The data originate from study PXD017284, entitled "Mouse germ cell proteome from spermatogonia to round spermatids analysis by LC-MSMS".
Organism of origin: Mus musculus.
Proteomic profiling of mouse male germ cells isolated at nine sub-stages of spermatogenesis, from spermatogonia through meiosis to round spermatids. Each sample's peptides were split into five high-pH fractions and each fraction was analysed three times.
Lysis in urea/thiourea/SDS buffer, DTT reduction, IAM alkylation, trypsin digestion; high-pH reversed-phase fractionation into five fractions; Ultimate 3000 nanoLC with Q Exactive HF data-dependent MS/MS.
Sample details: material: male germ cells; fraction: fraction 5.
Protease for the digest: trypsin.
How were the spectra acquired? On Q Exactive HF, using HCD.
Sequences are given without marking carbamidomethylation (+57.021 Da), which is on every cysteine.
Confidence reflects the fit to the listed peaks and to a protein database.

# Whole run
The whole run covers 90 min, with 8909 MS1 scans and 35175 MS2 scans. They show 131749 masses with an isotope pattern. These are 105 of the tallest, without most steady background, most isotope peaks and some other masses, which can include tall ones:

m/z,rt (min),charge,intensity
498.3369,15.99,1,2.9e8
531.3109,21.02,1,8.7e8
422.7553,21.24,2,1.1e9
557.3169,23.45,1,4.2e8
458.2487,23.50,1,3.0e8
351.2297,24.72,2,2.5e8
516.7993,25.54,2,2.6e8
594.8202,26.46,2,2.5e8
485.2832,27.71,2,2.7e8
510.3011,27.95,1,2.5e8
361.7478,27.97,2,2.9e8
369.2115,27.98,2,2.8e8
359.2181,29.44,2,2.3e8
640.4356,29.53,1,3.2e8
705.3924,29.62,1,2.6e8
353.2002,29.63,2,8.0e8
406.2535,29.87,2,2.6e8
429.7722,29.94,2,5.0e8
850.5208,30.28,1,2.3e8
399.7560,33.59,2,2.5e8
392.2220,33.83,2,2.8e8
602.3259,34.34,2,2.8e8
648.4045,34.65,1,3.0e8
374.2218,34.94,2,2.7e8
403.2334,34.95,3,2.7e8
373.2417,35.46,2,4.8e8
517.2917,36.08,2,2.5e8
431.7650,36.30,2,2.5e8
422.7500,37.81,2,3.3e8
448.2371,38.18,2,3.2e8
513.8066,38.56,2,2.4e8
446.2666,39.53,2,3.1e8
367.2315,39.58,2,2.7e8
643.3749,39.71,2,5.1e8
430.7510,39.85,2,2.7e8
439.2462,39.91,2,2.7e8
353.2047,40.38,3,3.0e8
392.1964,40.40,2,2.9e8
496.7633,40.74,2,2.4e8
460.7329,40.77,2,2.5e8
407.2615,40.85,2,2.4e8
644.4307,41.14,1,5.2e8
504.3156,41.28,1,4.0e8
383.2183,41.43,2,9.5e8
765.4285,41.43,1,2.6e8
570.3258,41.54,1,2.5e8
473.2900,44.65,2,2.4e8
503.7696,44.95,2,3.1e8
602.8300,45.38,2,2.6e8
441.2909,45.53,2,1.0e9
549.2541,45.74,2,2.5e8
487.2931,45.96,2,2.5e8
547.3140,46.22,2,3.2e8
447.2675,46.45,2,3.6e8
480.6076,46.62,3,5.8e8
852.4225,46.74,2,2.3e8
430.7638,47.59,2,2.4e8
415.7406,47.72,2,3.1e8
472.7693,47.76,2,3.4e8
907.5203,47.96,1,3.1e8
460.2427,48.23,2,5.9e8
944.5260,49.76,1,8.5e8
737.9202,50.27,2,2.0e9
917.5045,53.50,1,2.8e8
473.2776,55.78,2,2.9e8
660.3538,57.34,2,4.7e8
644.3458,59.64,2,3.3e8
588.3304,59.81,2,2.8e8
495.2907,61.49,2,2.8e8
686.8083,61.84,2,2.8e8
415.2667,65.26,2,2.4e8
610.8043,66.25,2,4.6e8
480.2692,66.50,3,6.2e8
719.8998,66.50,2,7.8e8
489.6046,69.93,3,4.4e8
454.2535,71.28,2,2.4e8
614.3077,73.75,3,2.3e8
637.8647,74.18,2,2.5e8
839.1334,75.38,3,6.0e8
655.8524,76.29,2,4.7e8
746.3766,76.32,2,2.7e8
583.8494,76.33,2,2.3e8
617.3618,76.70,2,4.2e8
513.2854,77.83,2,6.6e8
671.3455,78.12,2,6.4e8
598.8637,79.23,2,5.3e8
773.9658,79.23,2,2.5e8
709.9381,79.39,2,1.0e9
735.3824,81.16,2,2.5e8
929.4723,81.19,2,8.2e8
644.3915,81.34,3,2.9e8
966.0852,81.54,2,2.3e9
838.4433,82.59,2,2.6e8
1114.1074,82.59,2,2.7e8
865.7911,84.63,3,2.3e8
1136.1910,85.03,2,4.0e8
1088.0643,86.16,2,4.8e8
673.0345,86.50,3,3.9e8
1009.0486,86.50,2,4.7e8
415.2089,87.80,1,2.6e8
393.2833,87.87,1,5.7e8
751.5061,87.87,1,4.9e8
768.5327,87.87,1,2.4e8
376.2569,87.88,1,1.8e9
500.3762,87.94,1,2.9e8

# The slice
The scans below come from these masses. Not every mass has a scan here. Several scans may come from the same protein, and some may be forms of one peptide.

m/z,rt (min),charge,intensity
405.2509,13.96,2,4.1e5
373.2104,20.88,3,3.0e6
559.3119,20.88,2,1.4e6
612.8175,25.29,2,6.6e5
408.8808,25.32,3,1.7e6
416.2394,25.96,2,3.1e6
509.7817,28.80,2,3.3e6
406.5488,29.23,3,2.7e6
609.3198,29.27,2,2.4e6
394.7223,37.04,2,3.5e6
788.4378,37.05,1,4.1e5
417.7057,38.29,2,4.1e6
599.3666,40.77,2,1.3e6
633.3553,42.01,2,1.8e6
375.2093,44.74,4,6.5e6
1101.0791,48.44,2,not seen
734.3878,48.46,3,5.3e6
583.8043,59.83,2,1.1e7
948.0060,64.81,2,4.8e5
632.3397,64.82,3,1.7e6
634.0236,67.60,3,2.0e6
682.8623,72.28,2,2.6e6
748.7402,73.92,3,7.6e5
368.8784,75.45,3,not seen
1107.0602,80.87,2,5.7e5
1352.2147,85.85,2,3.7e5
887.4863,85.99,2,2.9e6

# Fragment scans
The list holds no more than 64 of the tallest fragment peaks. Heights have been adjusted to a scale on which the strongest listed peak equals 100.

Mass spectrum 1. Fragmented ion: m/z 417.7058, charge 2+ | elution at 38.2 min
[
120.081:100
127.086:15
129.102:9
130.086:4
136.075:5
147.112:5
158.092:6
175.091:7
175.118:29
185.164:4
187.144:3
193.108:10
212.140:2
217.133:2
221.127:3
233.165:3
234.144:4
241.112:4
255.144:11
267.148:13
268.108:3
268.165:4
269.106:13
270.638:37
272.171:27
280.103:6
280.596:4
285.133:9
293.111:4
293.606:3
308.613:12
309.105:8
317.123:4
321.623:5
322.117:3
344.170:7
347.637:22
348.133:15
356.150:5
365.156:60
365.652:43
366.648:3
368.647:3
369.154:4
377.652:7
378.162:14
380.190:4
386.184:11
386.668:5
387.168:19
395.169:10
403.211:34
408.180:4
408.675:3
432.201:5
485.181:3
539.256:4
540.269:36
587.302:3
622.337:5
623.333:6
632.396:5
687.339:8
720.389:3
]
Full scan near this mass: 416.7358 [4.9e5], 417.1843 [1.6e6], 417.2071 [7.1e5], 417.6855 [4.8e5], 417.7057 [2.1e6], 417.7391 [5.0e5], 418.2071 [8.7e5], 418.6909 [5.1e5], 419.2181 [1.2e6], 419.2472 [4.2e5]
Hits:
1. M[+15.9949]GARMPR (0.40)
Source protein: Otogelin (Otog, O55225), if the peptide is right
Fragment annotation: y1 at 175.118, y2 at 272.171, y3 at 403.211, b4 at 432.201, y1-NH3 at 158.092, y2-NH3 at 255.144, y3-NH3 at 386.184

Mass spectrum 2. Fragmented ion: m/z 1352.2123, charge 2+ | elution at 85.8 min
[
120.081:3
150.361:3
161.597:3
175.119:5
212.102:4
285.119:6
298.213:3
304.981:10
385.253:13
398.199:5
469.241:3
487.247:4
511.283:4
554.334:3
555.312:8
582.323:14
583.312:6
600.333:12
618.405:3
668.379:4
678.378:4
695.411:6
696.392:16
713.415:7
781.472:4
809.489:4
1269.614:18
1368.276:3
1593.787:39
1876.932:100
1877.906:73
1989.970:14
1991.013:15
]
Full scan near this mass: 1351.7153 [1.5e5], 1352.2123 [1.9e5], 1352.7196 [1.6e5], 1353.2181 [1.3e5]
Hits:
1. ALSNTLLLPWPNLPESEQQWPLR isolated at M+1 (0.90)
Source protein: Exportin-6 (Xpo6, Q924Z6)
Fragment annotation: y1 at 175.119, y3 at 385.253, y10 at 1269.614, y13 at 1593.787, y15 at 1876.932, b5 at 487.247, b6 at 600.333, b7 at 713.415, b5-H2O at 469.241, b6-H2O at 582.323, b6-NH3 at 583.312, b7-H2O at 695.411, b7-NH3 at 696.392, internal-PN at 212.102

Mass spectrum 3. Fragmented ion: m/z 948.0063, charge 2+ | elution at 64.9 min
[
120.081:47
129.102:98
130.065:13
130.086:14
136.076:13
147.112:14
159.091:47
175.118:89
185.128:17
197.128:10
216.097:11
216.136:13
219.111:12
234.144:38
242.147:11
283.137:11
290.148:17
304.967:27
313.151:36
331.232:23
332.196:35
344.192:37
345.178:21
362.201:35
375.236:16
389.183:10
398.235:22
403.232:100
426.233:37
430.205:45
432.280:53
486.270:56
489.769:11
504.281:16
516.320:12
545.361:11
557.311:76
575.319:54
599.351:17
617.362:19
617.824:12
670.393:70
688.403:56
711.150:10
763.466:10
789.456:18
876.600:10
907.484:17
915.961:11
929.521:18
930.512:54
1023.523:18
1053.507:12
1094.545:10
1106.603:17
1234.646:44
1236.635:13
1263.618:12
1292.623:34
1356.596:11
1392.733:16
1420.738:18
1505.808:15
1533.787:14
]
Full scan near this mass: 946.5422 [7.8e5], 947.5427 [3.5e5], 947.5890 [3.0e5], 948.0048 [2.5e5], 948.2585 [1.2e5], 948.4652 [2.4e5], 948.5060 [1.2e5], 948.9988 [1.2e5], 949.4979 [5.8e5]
Hits:
1. GSERPPIGIAQQWIQSK (0.99)
Source protein: Receptor-interacting serine/threonine-protein kinase 2 (Ripk2, P58801)
Fragment annotation: y1 at 147.112, y2 at 234.144, y3 at 362.201, b4 at 430.205, b9 at 907.484, b10²⁺ at 489.769, b11 at 1106.603, b12 at 1234.646, b12²⁺ at 617.824, b13 at 1420.738, b14 at 1533.787, y1-H2O at 129.102, y1-NH3 at 130.086, y2-H2O at 216.136, y3-H2O at 344.192, y3-NH3 at 345.178, a13 at 1392.733, a14 at 1505.808, internal-GIA at 242.147, imm(W) at 159.091

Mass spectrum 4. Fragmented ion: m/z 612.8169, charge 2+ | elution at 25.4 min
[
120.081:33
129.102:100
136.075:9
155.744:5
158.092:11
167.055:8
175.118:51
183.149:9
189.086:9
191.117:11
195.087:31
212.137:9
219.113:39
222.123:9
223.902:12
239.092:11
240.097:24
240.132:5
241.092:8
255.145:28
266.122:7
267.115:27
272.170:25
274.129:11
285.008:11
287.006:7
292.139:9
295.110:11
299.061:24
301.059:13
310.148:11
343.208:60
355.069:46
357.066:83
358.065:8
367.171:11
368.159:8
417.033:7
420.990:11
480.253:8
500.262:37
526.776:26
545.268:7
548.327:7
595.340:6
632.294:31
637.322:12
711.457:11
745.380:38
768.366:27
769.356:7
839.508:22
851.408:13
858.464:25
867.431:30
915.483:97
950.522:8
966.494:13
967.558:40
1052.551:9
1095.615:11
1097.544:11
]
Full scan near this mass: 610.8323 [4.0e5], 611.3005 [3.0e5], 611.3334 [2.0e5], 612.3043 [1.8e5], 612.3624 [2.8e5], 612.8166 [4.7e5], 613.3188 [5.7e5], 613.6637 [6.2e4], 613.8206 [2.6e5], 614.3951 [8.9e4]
Hits:
1. ATHGLLSSDAPR (0.99)
Source protein: Phosphoribosyl pyrophosphate synthase-associated protein 2 (Prpsap2, Q8R574)
Fragment annotation: y1 at 175.118, y2 at 272.170, y3 at 343.208, y5 at 545.268, y6 at 632.294, y7 at 745.380, y8 at 858.464, y9 at 915.483, y10 at 1052.551, y10²⁺ at 526.776, b3 at 310.148, b4 at 367.171, b5 at 480.253, y1-NH3 at 158.092, y2-NH3 at 255.145, b3-H2O at 292.139

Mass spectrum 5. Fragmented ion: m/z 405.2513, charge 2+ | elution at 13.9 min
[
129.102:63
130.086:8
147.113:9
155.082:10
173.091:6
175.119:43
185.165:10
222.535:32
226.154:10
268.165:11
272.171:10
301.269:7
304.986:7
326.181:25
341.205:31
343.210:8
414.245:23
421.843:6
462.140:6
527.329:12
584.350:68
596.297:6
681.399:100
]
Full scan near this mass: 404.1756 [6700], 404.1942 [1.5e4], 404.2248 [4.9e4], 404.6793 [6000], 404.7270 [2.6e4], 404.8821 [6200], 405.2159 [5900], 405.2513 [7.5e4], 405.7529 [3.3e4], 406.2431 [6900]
Hits:
1. KPGLAPAR (0.99)
Source protein: Histone H1t (H1-6, Q07133)
Fragment annotation: y1 at 175.119, y3 at 343.210, y4 at 414.245, y5 at 527.329, y6 at 584.350, y7 at 681.399, y7²⁺ at 341.205, b2 at 226.154, y3-NH3 at 326.181, internal-PG at 155.082, internal-PGL at 268.165

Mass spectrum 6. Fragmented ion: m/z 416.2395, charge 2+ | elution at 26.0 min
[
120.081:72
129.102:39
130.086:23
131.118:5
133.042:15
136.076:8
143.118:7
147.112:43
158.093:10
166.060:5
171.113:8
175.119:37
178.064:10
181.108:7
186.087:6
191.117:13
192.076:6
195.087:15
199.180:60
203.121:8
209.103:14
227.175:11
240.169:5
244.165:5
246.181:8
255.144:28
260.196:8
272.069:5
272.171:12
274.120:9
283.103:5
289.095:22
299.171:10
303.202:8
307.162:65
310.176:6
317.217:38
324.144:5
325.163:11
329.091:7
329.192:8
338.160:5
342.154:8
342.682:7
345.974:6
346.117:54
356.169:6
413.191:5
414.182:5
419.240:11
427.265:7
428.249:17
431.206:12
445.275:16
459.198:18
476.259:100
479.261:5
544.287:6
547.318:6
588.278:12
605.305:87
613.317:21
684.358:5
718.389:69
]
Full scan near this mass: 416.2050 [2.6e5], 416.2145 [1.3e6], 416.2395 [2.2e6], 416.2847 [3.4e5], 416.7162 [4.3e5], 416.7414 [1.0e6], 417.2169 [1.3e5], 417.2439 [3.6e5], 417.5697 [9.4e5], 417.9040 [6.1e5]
Hits:
1. IICQGIK (0.65)
2. ILCQGLK (0.35)
Source protein: Centrosomal protein of 78 kDa (Cep78, Q6IRU7) (or a close relative)
Fragment annotation for the first candidate: y1 at 147.112, y2 at 260.196, y3 at 317.217, y4 at 445.275, y5 at 605.305, y6 at 718.389, b2 at 227.175, y1-H2O at 129.102, y1-NH3 at 130.086, y4-H2O at 427.265, y4-NH3 at 428.249, y5-NH3 at 588.278, a2 at 199.180, internal-QGI at 299.171, internal-CQG at 346.117, internal-ICQG at 459.198, imm(C(cam)) at 133.042
Further peaks fit a co-eluting peptide: FAHGFPR (2+), giving y1 at 175.119, y2 at 272.171, b3 at 356.169, b4 at 413.191, y3 at 419.240, y4 at 476.259, y5 at 613.317, y6 at 684.358

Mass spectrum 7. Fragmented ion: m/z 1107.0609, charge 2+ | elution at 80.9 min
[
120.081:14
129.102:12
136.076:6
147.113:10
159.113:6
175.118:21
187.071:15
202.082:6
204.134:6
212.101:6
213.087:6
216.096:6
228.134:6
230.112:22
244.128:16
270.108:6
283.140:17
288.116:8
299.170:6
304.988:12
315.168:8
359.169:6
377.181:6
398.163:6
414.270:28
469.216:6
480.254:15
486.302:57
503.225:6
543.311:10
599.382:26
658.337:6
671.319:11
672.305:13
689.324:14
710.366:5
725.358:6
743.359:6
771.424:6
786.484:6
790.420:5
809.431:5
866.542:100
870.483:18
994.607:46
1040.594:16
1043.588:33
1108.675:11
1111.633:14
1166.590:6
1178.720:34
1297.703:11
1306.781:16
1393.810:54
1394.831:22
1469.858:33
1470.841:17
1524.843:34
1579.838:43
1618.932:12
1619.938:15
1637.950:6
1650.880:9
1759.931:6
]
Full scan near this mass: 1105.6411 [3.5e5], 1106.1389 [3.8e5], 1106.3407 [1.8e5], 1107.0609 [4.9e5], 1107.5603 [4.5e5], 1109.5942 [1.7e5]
Hits:
1. GETQFAPGQWAGIVLDEPIGK (0.99)
Source protein: CAP-Gly domain-containing linker protein 1 (Clip1, Q922J3)
Fragment annotation: y1 at 147.113, y2 at 204.134, y4 at 414.270, y5 at 543.311, y6 at 658.337, y7 at 771.424, y8 at 870.483, y10 at 1040.594, y11 at 1111.633, y12 at 1297.703, y15 at 1579.838, y15²⁺ at 790.420, y16 at 1650.880, b2 at 187.071, b3 at 288.116, y1-H2O at 129.102, b3-H2O at 270.108, b4-H2O at 398.163, internal-PGQ at 283.140, internal-TQF-H2O at 359.169, internal-TQF at 377.181, internal-PGQW at 469.216, imm(F) at 120.081

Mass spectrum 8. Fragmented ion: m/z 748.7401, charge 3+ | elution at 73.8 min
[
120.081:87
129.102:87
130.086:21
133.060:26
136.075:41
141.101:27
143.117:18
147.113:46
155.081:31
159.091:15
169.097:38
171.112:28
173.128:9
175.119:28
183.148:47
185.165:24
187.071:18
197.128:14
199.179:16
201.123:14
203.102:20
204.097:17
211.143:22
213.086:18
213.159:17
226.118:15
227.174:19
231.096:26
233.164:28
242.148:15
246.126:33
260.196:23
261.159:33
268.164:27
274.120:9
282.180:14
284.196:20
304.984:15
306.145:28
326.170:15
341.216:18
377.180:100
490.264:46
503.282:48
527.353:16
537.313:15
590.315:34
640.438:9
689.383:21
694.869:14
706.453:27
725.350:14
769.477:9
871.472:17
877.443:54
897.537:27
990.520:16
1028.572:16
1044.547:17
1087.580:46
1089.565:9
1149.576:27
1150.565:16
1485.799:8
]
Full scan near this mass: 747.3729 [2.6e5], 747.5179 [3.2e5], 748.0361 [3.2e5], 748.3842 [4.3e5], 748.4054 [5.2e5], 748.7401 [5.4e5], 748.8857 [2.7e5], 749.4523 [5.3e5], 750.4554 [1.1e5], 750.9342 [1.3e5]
Hits:
1. KVSLVLEQMQPLGMVSPASTK isolated at M+1 (0.99)
Source protein: Cingulin (Cgn, P59242)
Fragment annotation: y1 at 147.113, y5 at 503.282, y6 at 590.315, y7 at 689.383, y9 at 877.443, y10 at 990.520, y11 at 1087.580, b5 at 527.353, b6 at 640.438, b7 at 769.477, b8 at 897.537, b9 at 1028.572, y1-H2O at 129.102, y1-NH3 at 130.086, y3-H2O²⁺ at 159.091, b2-NH3 at 211.143, internal-PLG at 268.164

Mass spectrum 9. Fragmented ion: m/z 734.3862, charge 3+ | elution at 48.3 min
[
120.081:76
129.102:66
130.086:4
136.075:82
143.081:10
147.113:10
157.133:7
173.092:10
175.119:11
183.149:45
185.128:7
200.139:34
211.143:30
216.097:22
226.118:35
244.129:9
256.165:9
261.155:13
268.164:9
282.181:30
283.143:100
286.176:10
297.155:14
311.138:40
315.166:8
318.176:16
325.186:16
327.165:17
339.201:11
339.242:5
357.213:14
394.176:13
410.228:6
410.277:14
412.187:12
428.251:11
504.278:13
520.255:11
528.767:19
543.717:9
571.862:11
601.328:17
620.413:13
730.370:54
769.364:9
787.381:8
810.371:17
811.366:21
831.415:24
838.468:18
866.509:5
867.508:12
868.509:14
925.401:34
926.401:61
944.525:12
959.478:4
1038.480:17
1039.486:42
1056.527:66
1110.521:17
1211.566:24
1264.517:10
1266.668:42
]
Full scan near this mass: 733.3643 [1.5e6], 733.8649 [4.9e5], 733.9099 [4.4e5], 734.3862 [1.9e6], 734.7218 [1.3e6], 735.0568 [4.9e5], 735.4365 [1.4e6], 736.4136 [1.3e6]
Hits:
1. FYTNPIAKPIPQTPESVGNK (0.99)
Source protein: Nuclear pore complex protein Nup98-Nup96 (Nup98, Q6PFD9)
Fragment annotation: y1 at 147.113, y2 at 261.155, y3 at 318.176, y5 at 504.278, y7 at 730.370, y8 at 831.415, y9 at 959.478, y10 at 1056.527, y10²⁺ at 528.767, y12 at 1266.668, y16²⁺ at 838.468, b2 at 311.138, b3 at 412.187, y1-H2O at 129.102, y1-NH3 at 130.086, y2-NH3 at 244.129, y10-NH3²⁺ at 520.255, b3-H2O at 394.176, a2 at 283.143, internal-IA-CO at 157.133, internal-PI-CO at 183.149, internal-IA at 185.128, internal-AK at 200.139, internal-PI at 211.143, internal-TN at 216.097, internal-PQ at 226.118, internal-PIA at 282.181, internal-NPI at 325.186, internal-PQT at 327.165, internal-IPQ at 339.201, internal-PIAK at 410.277, internal-PIAKPI at 620.413, imm(F) at 120.081, imm(Y) at 136.075

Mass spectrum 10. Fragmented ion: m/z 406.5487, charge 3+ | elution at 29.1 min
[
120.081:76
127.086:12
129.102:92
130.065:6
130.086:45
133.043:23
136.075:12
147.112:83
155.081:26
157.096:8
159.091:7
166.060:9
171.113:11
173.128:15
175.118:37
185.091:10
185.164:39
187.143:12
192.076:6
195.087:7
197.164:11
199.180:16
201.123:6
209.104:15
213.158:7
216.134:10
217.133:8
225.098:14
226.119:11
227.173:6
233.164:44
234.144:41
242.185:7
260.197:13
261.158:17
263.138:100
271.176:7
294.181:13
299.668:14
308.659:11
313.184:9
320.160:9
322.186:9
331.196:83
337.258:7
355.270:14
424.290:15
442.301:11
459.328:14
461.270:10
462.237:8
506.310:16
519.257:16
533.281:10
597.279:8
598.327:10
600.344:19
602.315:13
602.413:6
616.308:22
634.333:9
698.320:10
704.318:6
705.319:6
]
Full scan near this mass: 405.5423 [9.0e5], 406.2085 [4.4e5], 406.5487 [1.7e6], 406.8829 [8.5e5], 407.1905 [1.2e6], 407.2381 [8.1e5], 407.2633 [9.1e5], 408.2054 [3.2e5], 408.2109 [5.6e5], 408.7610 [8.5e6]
Hits:
1. KLISCPGMPSK (0.99)
Source protein: ATP-dependent RNA helicase DDX4 (Ddx4, Q61496)
Fragment annotation: y1 at 147.112, y2 at 234.144, y3 at 331.196, y4 at 462.237, y5 at 519.257, y6 at 616.308, y6²⁺ at 308.659, b2 at 242.185, b3 at 355.270, b4 at 442.301, y1-H2O at 129.102, y1-NH3 at 130.086, y2-H2O at 216.134, y3-H2O at 313.184, y3-H2O²⁺ at 157.096, b3-H2O at 337.258, b4-H2O at 424.290, imm(C(cam)) at 133.043

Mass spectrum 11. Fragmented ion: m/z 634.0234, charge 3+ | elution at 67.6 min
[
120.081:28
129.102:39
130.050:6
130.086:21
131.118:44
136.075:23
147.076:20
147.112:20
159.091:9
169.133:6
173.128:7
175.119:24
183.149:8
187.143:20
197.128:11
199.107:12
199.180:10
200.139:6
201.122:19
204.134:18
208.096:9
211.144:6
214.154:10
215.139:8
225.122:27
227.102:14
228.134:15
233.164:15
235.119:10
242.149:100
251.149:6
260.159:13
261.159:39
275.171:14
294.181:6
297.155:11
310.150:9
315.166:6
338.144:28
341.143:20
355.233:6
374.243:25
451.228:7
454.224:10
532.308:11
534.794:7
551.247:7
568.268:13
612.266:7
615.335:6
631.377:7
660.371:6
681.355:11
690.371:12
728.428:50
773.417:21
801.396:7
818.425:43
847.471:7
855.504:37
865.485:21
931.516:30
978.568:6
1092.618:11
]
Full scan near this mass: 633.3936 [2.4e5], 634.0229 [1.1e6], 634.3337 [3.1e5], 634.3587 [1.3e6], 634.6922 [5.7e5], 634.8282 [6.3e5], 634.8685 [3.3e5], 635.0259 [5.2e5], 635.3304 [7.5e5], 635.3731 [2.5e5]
Hits:
1. LQLPENLNIHPVGSLAGK (0.99)
Source protein: Ankyrin repeat and SOCS box protein 6 (Asb6, Q91ZU1)
Fragment annotation: y1 at 147.112, y2 at 204.134, y3 at 275.171, y6 at 532.308, y7 at 631.377, y8 at 728.428, y9 at 865.485, y10 at 978.568, y11 at 1092.618, y13²⁺ at 660.371, y15²⁺ at 773.417, b2 at 242.149, b3 at 355.233, y1-H2O at 129.102, y1-NH3 at 130.086, y9-H2O at 847.471, b2-NH3 at 225.122, a2 at 214.154, internal-PEN at 341.143, internal-PENLN at 568.268, internal-PENLNI at 681.355

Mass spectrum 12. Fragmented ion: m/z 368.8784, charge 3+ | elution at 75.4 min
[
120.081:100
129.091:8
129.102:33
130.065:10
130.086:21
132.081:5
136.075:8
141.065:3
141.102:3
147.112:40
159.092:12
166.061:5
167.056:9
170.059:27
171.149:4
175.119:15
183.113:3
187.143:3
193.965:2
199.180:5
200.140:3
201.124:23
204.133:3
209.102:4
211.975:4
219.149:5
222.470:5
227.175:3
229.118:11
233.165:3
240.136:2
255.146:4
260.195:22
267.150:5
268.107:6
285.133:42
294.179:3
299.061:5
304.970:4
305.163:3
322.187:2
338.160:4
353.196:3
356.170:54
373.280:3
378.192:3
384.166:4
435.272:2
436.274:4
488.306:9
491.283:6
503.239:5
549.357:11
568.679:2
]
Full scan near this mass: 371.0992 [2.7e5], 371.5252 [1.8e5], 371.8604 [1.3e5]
Hits:
1. FHAFLDLLK isolated at M+1 (0.99)
Source protein: Centrosomal protein of 78 kDa (Cep78, Q6IRU7)
Fragment annotation: y1 at 147.112, y2 at 260.195, y3 at 373.280, y3²⁺ at 187.143, y4 at 488.306, b2 at 285.133, b3 at 356.170, b4 at 503.239, y1-H2O at 129.102, y1-NH3 at 130.086, b3-H2O at 338.160, internal-LL-CO at 199.180, internal-LD-CO at 201.124, internal-HA at 209.102, internal-LL at 227.175, internal-LD at 229.118, imm(F) at 120.081

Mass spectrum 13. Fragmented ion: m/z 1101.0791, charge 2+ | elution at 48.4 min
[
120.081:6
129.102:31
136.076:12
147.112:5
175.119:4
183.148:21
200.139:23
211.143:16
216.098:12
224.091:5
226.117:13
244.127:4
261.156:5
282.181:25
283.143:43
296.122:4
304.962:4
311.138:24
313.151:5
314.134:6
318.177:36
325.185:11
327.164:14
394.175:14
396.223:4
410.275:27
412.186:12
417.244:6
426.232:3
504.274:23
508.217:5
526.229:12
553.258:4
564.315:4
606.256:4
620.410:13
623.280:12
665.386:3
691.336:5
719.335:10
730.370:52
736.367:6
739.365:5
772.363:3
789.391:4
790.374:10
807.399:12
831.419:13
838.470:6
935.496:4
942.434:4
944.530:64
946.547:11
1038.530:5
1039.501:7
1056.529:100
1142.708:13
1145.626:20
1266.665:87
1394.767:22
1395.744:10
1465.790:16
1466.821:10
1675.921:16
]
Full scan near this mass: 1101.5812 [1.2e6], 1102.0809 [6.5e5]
The same neutral mass as scan 9, in a different charge state and at about the same time. Shared peaks include scan 9's y2, y3, y5, y7, y8, y10, y12 and y16²⁺.
Hits:
1. FYTNPIAKPIPQTPESVGNK (0.99)
Source protein: Nuclear pore complex protein Nup98-Nup96 (Nup98, Q6PFD9)
Fragment annotation: y1 at 147.112, y2 at 261.156, y3 at 318.177, y4 at 417.244, y5 at 504.274, y7 at 730.370, y8 at 831.419, y10 at 1056.529, y12 at 1266.665, y13 at 1394.767, y14 at 1465.790, y16 at 1675.921, y16²⁺ at 838.470, b2 at 311.138, b3 at 412.186, b4 at 526.229, b5 at 623.280, b6 at 736.367, b7 at 807.399, b8 at 935.496, b10 at 1145.626, y1-H2O at 129.102, y2-NH3 at 244.127, y10-NH3 at 1039.501, b3-H2O at 394.175, b4-H2O at 508.217, b5-NH3 at 606.256, b6-NH3 at 719.335, b7-H2O at 789.391, b7-NH3 at 790.374, b10-H2O²⁺ at 564.315, a2 at 283.143, internal-PI-CO at 183.148, internal-AK at 200.139, internal-PI at 211.143, internal-TN at 216.098, internal-PQ at 226.117, internal-PIA at 282.181, internal-PES-H2O at 296.122, internal-TNP at 313.151, internal-PES at 314.134, internal-NPI at 325.185, internal-PQT at 327.164, internal-NPIA at 396.223, internal-PIAK at 410.275, internal-TNPI at 426.232, internal-PQTPE at 553.258, internal-PIAKPI at 620.410, imm(F) at 120.081, imm(Y) at 136.076

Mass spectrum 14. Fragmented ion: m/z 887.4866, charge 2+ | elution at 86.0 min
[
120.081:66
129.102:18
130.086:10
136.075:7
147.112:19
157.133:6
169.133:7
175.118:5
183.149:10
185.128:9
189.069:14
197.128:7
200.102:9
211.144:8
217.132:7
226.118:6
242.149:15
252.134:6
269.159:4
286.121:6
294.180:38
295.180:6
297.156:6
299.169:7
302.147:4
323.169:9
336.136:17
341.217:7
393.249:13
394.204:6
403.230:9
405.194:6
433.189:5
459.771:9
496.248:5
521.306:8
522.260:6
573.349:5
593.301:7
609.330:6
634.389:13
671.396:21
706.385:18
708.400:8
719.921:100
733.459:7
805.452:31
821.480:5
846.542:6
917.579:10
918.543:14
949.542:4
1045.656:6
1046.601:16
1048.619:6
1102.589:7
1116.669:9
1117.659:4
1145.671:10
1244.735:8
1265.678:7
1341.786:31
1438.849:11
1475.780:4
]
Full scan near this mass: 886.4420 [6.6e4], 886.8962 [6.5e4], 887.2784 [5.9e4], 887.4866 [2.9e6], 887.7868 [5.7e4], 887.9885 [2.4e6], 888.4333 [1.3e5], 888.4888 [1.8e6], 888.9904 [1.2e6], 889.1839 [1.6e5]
Hits:
1. MGFPPGAAQALVLQVFK (0.99)
Source protein: NudC domain-containing protein 3 (Nudcd3, Q8R1N4)
Fragment annotation: y1 at 147.112, y2 at 294.180, y3 at 393.249, y4 at 521.306, y5 at 634.389, y6 at 733.459, y7 at 846.542, y8 at 917.579, y10 at 1116.669, y12 at 1244.735, y13 at 1341.786, y13²⁺ at 671.396, y14 at 1438.849, y14²⁺ at 719.921, b2 at 189.069, b3 at 336.136, b4 at 433.189, y1-H2O at 129.102, y1-NH3 at 130.086, a4 at 405.194, internal-AL-CO at 157.133, internal-AL at 185.128, internal-AQ at 200.102, internal-PGA at 226.118, internal-LQ at 242.149, internal-PPG at 252.134, internal-PGAA at 297.156, internal-GFP at 302.147, internal-PPGA at 323.169, internal-VLQ at 341.217, internal-PGAAQA at 496.248, imm(F) at 120.081

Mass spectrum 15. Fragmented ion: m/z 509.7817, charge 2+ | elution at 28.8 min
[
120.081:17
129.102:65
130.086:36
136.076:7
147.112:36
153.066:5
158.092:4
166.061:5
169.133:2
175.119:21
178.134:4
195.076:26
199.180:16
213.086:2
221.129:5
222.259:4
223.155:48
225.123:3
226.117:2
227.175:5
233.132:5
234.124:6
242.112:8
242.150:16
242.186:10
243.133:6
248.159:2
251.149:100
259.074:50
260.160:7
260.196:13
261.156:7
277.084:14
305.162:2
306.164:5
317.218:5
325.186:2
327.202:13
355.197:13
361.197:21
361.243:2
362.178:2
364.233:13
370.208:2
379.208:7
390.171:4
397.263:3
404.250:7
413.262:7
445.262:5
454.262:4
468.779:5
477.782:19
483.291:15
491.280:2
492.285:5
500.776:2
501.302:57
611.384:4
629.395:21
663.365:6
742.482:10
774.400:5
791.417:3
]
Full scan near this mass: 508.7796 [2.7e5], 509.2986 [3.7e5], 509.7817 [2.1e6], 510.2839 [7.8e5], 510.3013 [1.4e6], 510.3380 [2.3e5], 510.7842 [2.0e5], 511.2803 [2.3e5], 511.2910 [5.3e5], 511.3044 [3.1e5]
Hits:
1. [+42.0106]-SM[+15.9949]LKPSGLK (0.99)
Source protein: CAP-Gly domain-containing linker protein 1 (Clip1, Q922J3)
Fragment annotation: y1 at 147.112, y2 at 260.196, y3 at 317.218, y4 at 404.250, y5 at 501.302, y6 at 629.395, y7 at 742.482, y8²⁺ at 445.262, b2 at 277.084, b3 at 390.171, y1-H2O at 129.102, y1-NH3 at 130.086, y2-H2O at 242.186, y5-H2O at 483.291, y5-H2O²⁺ at 242.150, y6-H2O at 611.384, y8-CH4SO²⁺ at 413.262, b2-CH4SO at 213.086, b2-H2O at 259.074, b4-CH4SO at 454.262, a3 at 362.178, parent-CH4SO²⁺ at 477.782, parent-H2O²⁺ at 500.776, internal-PSG at 242.112, internal-PSGL at 355.197, internal-KPSG at 370.208

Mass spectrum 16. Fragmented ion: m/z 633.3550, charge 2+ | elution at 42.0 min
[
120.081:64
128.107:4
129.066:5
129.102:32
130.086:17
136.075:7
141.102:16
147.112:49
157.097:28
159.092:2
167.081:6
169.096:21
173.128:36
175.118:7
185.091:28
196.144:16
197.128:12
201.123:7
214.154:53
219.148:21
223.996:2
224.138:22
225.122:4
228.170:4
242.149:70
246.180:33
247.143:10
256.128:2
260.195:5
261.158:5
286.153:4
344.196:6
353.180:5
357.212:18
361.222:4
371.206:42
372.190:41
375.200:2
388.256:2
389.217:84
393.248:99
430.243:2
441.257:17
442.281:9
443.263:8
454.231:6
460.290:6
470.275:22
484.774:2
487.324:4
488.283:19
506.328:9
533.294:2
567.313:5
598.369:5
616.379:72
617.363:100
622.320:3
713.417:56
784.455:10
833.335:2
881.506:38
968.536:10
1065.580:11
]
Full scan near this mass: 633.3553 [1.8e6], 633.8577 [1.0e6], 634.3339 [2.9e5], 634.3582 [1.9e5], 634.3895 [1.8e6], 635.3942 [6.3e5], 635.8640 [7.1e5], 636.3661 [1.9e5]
Hits:
1. TVPSPAPEVQLK (0.99)
Source protein: Nuclear pore complex protein Nup98-Nup96 (Nup98, Q6PFD9)
Fragment annotation: y1 at 147.112, y2 at 260.195, y3 at 388.256, y4 at 487.324, y6 at 713.417, y6²⁺ at 357.212, y7 at 784.455, y8 at 881.506, y8²⁺ at 441.257, y9 at 968.536, y9²⁺ at 484.774, y10 at 1065.580, y10²⁺ at 533.294, b2 at 201.123, y1-H2O at 129.102, y1-NH3 at 130.086, a2 at 173.128, internal-SPA at 256.128, internal-PSPA at 353.180, internal-PEVQ at 454.231, internal-PEVQL at 567.313, internal-PAPEVQ at 622.320

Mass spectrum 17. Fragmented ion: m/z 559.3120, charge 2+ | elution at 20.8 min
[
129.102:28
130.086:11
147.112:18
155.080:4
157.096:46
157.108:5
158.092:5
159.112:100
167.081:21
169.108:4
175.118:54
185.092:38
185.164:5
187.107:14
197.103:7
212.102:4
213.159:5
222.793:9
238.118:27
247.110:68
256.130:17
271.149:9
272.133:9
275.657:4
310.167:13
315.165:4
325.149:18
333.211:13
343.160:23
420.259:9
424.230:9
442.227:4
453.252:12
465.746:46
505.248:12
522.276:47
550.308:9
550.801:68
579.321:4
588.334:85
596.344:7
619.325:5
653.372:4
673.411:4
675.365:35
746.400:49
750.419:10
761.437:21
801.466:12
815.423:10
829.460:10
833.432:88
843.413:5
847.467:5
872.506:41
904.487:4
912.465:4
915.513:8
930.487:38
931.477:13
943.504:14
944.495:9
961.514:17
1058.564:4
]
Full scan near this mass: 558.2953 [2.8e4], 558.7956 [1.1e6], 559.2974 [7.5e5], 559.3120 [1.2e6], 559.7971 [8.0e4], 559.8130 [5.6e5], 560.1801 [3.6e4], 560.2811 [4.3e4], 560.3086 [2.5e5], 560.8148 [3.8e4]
Hits:
1. RGGPPGPPINR (0.99)
Source protein: Eukaryotic translation initiation factor 4 gamma 1 (Eif4g1, Q6NZJ6)
Fragment annotation: y1 at 175.118, y5 at 596.344, y6 at 653.372, y7 at 750.419, y8 at 847.467, y9 at 904.487, y10 at 961.514, b3 at 271.149, b6 at 522.276, b7 at 619.325, b7²⁺ at 310.167, b9 at 829.460, b10 at 943.504, y1-H2O at 157.108, y1-NH3 at 158.092, y2-NH3 at 272.133, y5-NH3 at 579.321, y10-NH3 at 944.495, b2-NH3 at 197.103, b6-NH3 at 505.248, a9 at 801.466, a10 at 915.513, parent-H2O²⁺ at 550.308, parent-NH3²⁺ at 550.801, internal-GGP at 212.102

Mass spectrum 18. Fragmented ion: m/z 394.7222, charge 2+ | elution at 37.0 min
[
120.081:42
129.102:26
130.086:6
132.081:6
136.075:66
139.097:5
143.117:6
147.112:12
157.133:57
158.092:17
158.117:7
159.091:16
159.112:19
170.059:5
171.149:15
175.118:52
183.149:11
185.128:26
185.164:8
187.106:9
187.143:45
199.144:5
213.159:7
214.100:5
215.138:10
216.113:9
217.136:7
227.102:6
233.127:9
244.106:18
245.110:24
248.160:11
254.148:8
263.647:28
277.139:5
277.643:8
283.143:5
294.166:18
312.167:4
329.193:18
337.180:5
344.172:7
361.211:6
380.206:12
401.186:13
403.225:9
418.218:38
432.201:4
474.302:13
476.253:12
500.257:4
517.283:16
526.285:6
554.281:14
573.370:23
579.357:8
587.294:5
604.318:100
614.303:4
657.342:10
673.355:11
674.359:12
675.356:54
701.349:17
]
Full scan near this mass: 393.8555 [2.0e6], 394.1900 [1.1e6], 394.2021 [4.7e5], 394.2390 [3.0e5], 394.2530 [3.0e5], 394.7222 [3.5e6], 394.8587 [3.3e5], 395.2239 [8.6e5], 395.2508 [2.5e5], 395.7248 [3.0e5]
Hits:
1. LASVGWR (0.98)
Source protein: COMM domain-containing protein 4 (Commd4, Q9CQ02)
Fragment annotation: y1 at 175.118, y3 at 418.218, y4 at 517.283, y5 at 604.318, y6 at 675.356, b2 at 185.128, y1-NH3 at 158.092, y2-NH3 at 344.172, y4-NH3 at 500.257, y5-NH3 at 587.294, y6-H2O at 657.342, b3-H2O at 254.148, a2 at 157.133, imm(W) at 159.091

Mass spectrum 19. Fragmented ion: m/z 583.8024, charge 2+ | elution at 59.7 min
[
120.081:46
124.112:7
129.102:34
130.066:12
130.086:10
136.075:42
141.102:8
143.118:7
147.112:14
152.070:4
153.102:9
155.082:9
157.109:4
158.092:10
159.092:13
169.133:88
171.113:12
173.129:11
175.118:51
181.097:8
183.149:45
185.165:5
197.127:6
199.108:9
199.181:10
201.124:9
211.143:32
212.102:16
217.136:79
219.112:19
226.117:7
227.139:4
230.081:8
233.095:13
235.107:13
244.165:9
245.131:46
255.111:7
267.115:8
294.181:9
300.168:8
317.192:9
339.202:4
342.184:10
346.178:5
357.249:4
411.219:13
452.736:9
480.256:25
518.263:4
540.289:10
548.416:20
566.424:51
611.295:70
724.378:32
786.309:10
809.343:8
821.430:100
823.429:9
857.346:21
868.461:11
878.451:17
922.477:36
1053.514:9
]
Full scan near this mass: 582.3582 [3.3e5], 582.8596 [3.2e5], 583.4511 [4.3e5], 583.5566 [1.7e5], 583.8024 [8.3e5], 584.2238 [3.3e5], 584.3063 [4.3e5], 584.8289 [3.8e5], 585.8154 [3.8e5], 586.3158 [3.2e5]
Hits:
1. LMTPIMYAAR (0.99)
Source protein: Ankyrin repeat, SAM and basic leucine zipper domain-containing protein 1 (Asz1, Q8VD46)
Fragment annotation: y1 at 175.118, y3 at 317.192, y4 at 480.256, y5 at 611.295, y6 at 724.378, y7 at 821.430, y7²⁺ at 411.219, y8 at 922.477, y9 at 1053.514, b2 at 245.131, b3 at 346.178, y1-H2O at 157.109, y1-NH3 at 158.092, y3-NH3 at 300.168, y8-H2O²⁺ at 452.736, y9-H2O²⁺ at 518.263, a2 at 217.136, internal-TP-CO at 171.113, internal-TP-H2O at 181.097, internal-PI-CO at 183.149, internal-TP at 199.108, internal-PI at 211.143, internal-MT at 233.095, internal-YA at 235.107, internal-PIM at 342.184, imm(Y) at 136.075

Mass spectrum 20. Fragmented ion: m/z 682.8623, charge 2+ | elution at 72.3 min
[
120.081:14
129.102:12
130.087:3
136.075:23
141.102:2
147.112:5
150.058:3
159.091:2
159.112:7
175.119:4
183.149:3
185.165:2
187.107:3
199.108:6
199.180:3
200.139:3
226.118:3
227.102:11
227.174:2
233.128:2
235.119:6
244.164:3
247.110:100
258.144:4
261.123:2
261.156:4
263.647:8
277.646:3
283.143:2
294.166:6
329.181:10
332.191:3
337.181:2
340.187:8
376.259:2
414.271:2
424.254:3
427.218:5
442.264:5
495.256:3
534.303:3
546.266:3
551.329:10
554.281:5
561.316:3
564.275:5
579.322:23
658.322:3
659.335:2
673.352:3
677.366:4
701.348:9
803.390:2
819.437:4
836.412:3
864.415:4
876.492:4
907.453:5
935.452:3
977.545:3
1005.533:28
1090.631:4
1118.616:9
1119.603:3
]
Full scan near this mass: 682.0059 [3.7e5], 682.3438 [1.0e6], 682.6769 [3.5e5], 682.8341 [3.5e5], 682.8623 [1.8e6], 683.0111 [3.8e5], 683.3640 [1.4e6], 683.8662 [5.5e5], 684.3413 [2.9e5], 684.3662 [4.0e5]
Hits:
1. SVAAIHPSLEIPM (0.99)
Source protein: Phosphoribosyl pyrophosphate synthase-associated protein 2 (Prpsap2, Q8R574)
Fragment annotation: y1 at 150.058, y2 at 247.110, b2 at 187.107, b3 at 258.144, b4 at 329.181, b5 at 442.264, b6 at 579.322, b9 at 876.492, b10 at 1005.533, b11 at 1118.616, b5-H2O at 424.254, b6-H2O at 561.316, a2 at 159.112, a5 at 414.271, a6 at 551.329, a10 at 977.545, internal-HP at 235.119, internal-EIP at 340.187, internal-PSLE at 427.218

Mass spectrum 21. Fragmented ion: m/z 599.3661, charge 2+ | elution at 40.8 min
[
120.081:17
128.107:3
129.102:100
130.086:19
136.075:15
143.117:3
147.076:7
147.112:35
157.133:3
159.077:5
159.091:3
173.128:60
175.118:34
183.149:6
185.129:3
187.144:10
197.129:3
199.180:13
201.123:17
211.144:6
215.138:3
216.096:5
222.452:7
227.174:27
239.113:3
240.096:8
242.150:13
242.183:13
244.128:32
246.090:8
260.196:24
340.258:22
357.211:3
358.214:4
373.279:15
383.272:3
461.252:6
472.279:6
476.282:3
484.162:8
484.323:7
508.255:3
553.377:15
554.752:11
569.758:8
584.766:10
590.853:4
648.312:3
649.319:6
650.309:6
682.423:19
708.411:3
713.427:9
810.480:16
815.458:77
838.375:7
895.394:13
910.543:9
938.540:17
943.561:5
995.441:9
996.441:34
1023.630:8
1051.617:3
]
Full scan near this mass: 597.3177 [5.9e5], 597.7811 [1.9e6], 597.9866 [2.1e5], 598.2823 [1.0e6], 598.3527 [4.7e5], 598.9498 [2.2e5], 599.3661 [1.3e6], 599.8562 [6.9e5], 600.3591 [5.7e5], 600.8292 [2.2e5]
Hits:
1. RILGLEQQLK (0.99)
Source protein: Cingulin (Cgn, P59242)
Fragment annotation: y1 at 147.112, y2 at 260.196, y7 at 815.458, b3 at 383.272, b5 at 553.377, b6 at 682.423, b7 at 810.480, b8 at 938.540, b9 at 1051.617, y1-H2O at 129.102, y1-NH3 at 130.086, y2-H2O at 242.183, a8 at 910.543, a9 at 1023.630, parent-NH3²⁺ at 590.853

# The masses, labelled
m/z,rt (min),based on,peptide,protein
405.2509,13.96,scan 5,KPGLAPAR,H1-6
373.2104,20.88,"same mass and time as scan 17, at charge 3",RGGPPGPPINR,Eif4g1
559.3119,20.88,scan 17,RGGPPGPPINR,Eif4g1
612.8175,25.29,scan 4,ATHGLLSSDAPR,Prpsap2
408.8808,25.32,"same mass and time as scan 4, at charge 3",ATHGLLSSDAPR,Prpsap2
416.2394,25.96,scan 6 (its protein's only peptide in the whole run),IICQGIK (I or L uncertain),Cep78 (or a close relative) (rests on one peptide)
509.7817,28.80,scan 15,[+42.0106]-SM[+15.9949]LKPSGLK,Clip1
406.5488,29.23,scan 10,KLISCPGMPSK,Ddx4
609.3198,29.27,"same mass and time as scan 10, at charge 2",KLISCPGMPSK,Ddx4
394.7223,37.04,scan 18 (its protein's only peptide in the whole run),LASVGWR,Commd4 (rests on one peptide)
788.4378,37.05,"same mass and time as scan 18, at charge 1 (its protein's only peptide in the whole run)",LASVGWR,Commd4 (rests on one peptide)
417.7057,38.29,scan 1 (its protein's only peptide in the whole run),M[+15.9949]GARMPR (only a guess),"Otog, if the peptide is right (rests on one peptide)"
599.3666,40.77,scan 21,RILGLEQQLK,Cgn
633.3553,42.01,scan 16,TVPSPAPEVQLK,Nup98
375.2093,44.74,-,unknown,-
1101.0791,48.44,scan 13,FYTNPIAKPIPQTPESVGNK,Nup98
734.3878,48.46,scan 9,FYTNPIAKPIPQTPESVGNK,Nup98
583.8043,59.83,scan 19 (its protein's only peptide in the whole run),LMTPIMYAAR,Asz1 (rests on one peptide)
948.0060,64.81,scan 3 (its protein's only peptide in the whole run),GSERPPIGIAQQWIQSK,Ripk2 (rests on one peptide)
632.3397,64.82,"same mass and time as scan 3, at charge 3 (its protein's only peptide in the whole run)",GSERPPIGIAQQWIQSK,Ripk2 (rests on one peptide)
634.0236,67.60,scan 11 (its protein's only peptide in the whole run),LQLPENLNIHPVGSLAGK,Asb6 (rests on one peptide)
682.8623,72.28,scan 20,SVAAIHPSLEIPM,Prpsap2
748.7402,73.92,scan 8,KVSLVLEQMQPLGMVSPASTK isolated at M+1,Cgn
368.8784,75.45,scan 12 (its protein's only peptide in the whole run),FHAFLDLLK isolated at M+1,Cep78 (rests on one peptide)
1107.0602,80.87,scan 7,GETQFAPGQWAGIVLDEPIGK,Clip1
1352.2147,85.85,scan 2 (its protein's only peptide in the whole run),ALSNTLLLPWPNLPESEQQWPLR isolated at M+1,Xpo6 (rests on one peptide)
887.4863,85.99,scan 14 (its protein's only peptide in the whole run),MGFPPGAAQALVLQVFK,Nudcd3 (rests on one peptide)

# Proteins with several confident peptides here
- Scans 4 and 20: 2 peptides of Phosphoribosyl pyrophosphate synthase-associated protein 2 (Prpsap2, Q8R574). These scans cover residues 233-245 and 297-308 of its 369 residues.
- Scans 6 and 12: 2 peptides of Centrosomal protein of 78 kDa (Cep78, Q6IRU7). These scans cover residues 172-178 and 536-544 of its 790 residues. 1 of the peptides could also come from a close relative.
- Scans 7 and 15: 2 peptides of CAP-Gly domain-containing linker protein 1 (Clip1, Q922J3). These scans cover residues 2-10 and 78-98 of its 1391 residues.
- Scans 8 and 21: 2 peptides of Cingulin (Cgn, P59242). These scans cover residues 324-344 and 726-735 of its 1191 residues.
- Scans 9, 13 and 16: 2 peptides of Nuclear pore complex protein Nup98-Nup96 (Nup98, Q6PFD9). These scans cover residues 658-677 and 1095-1106 of its 1816 residues.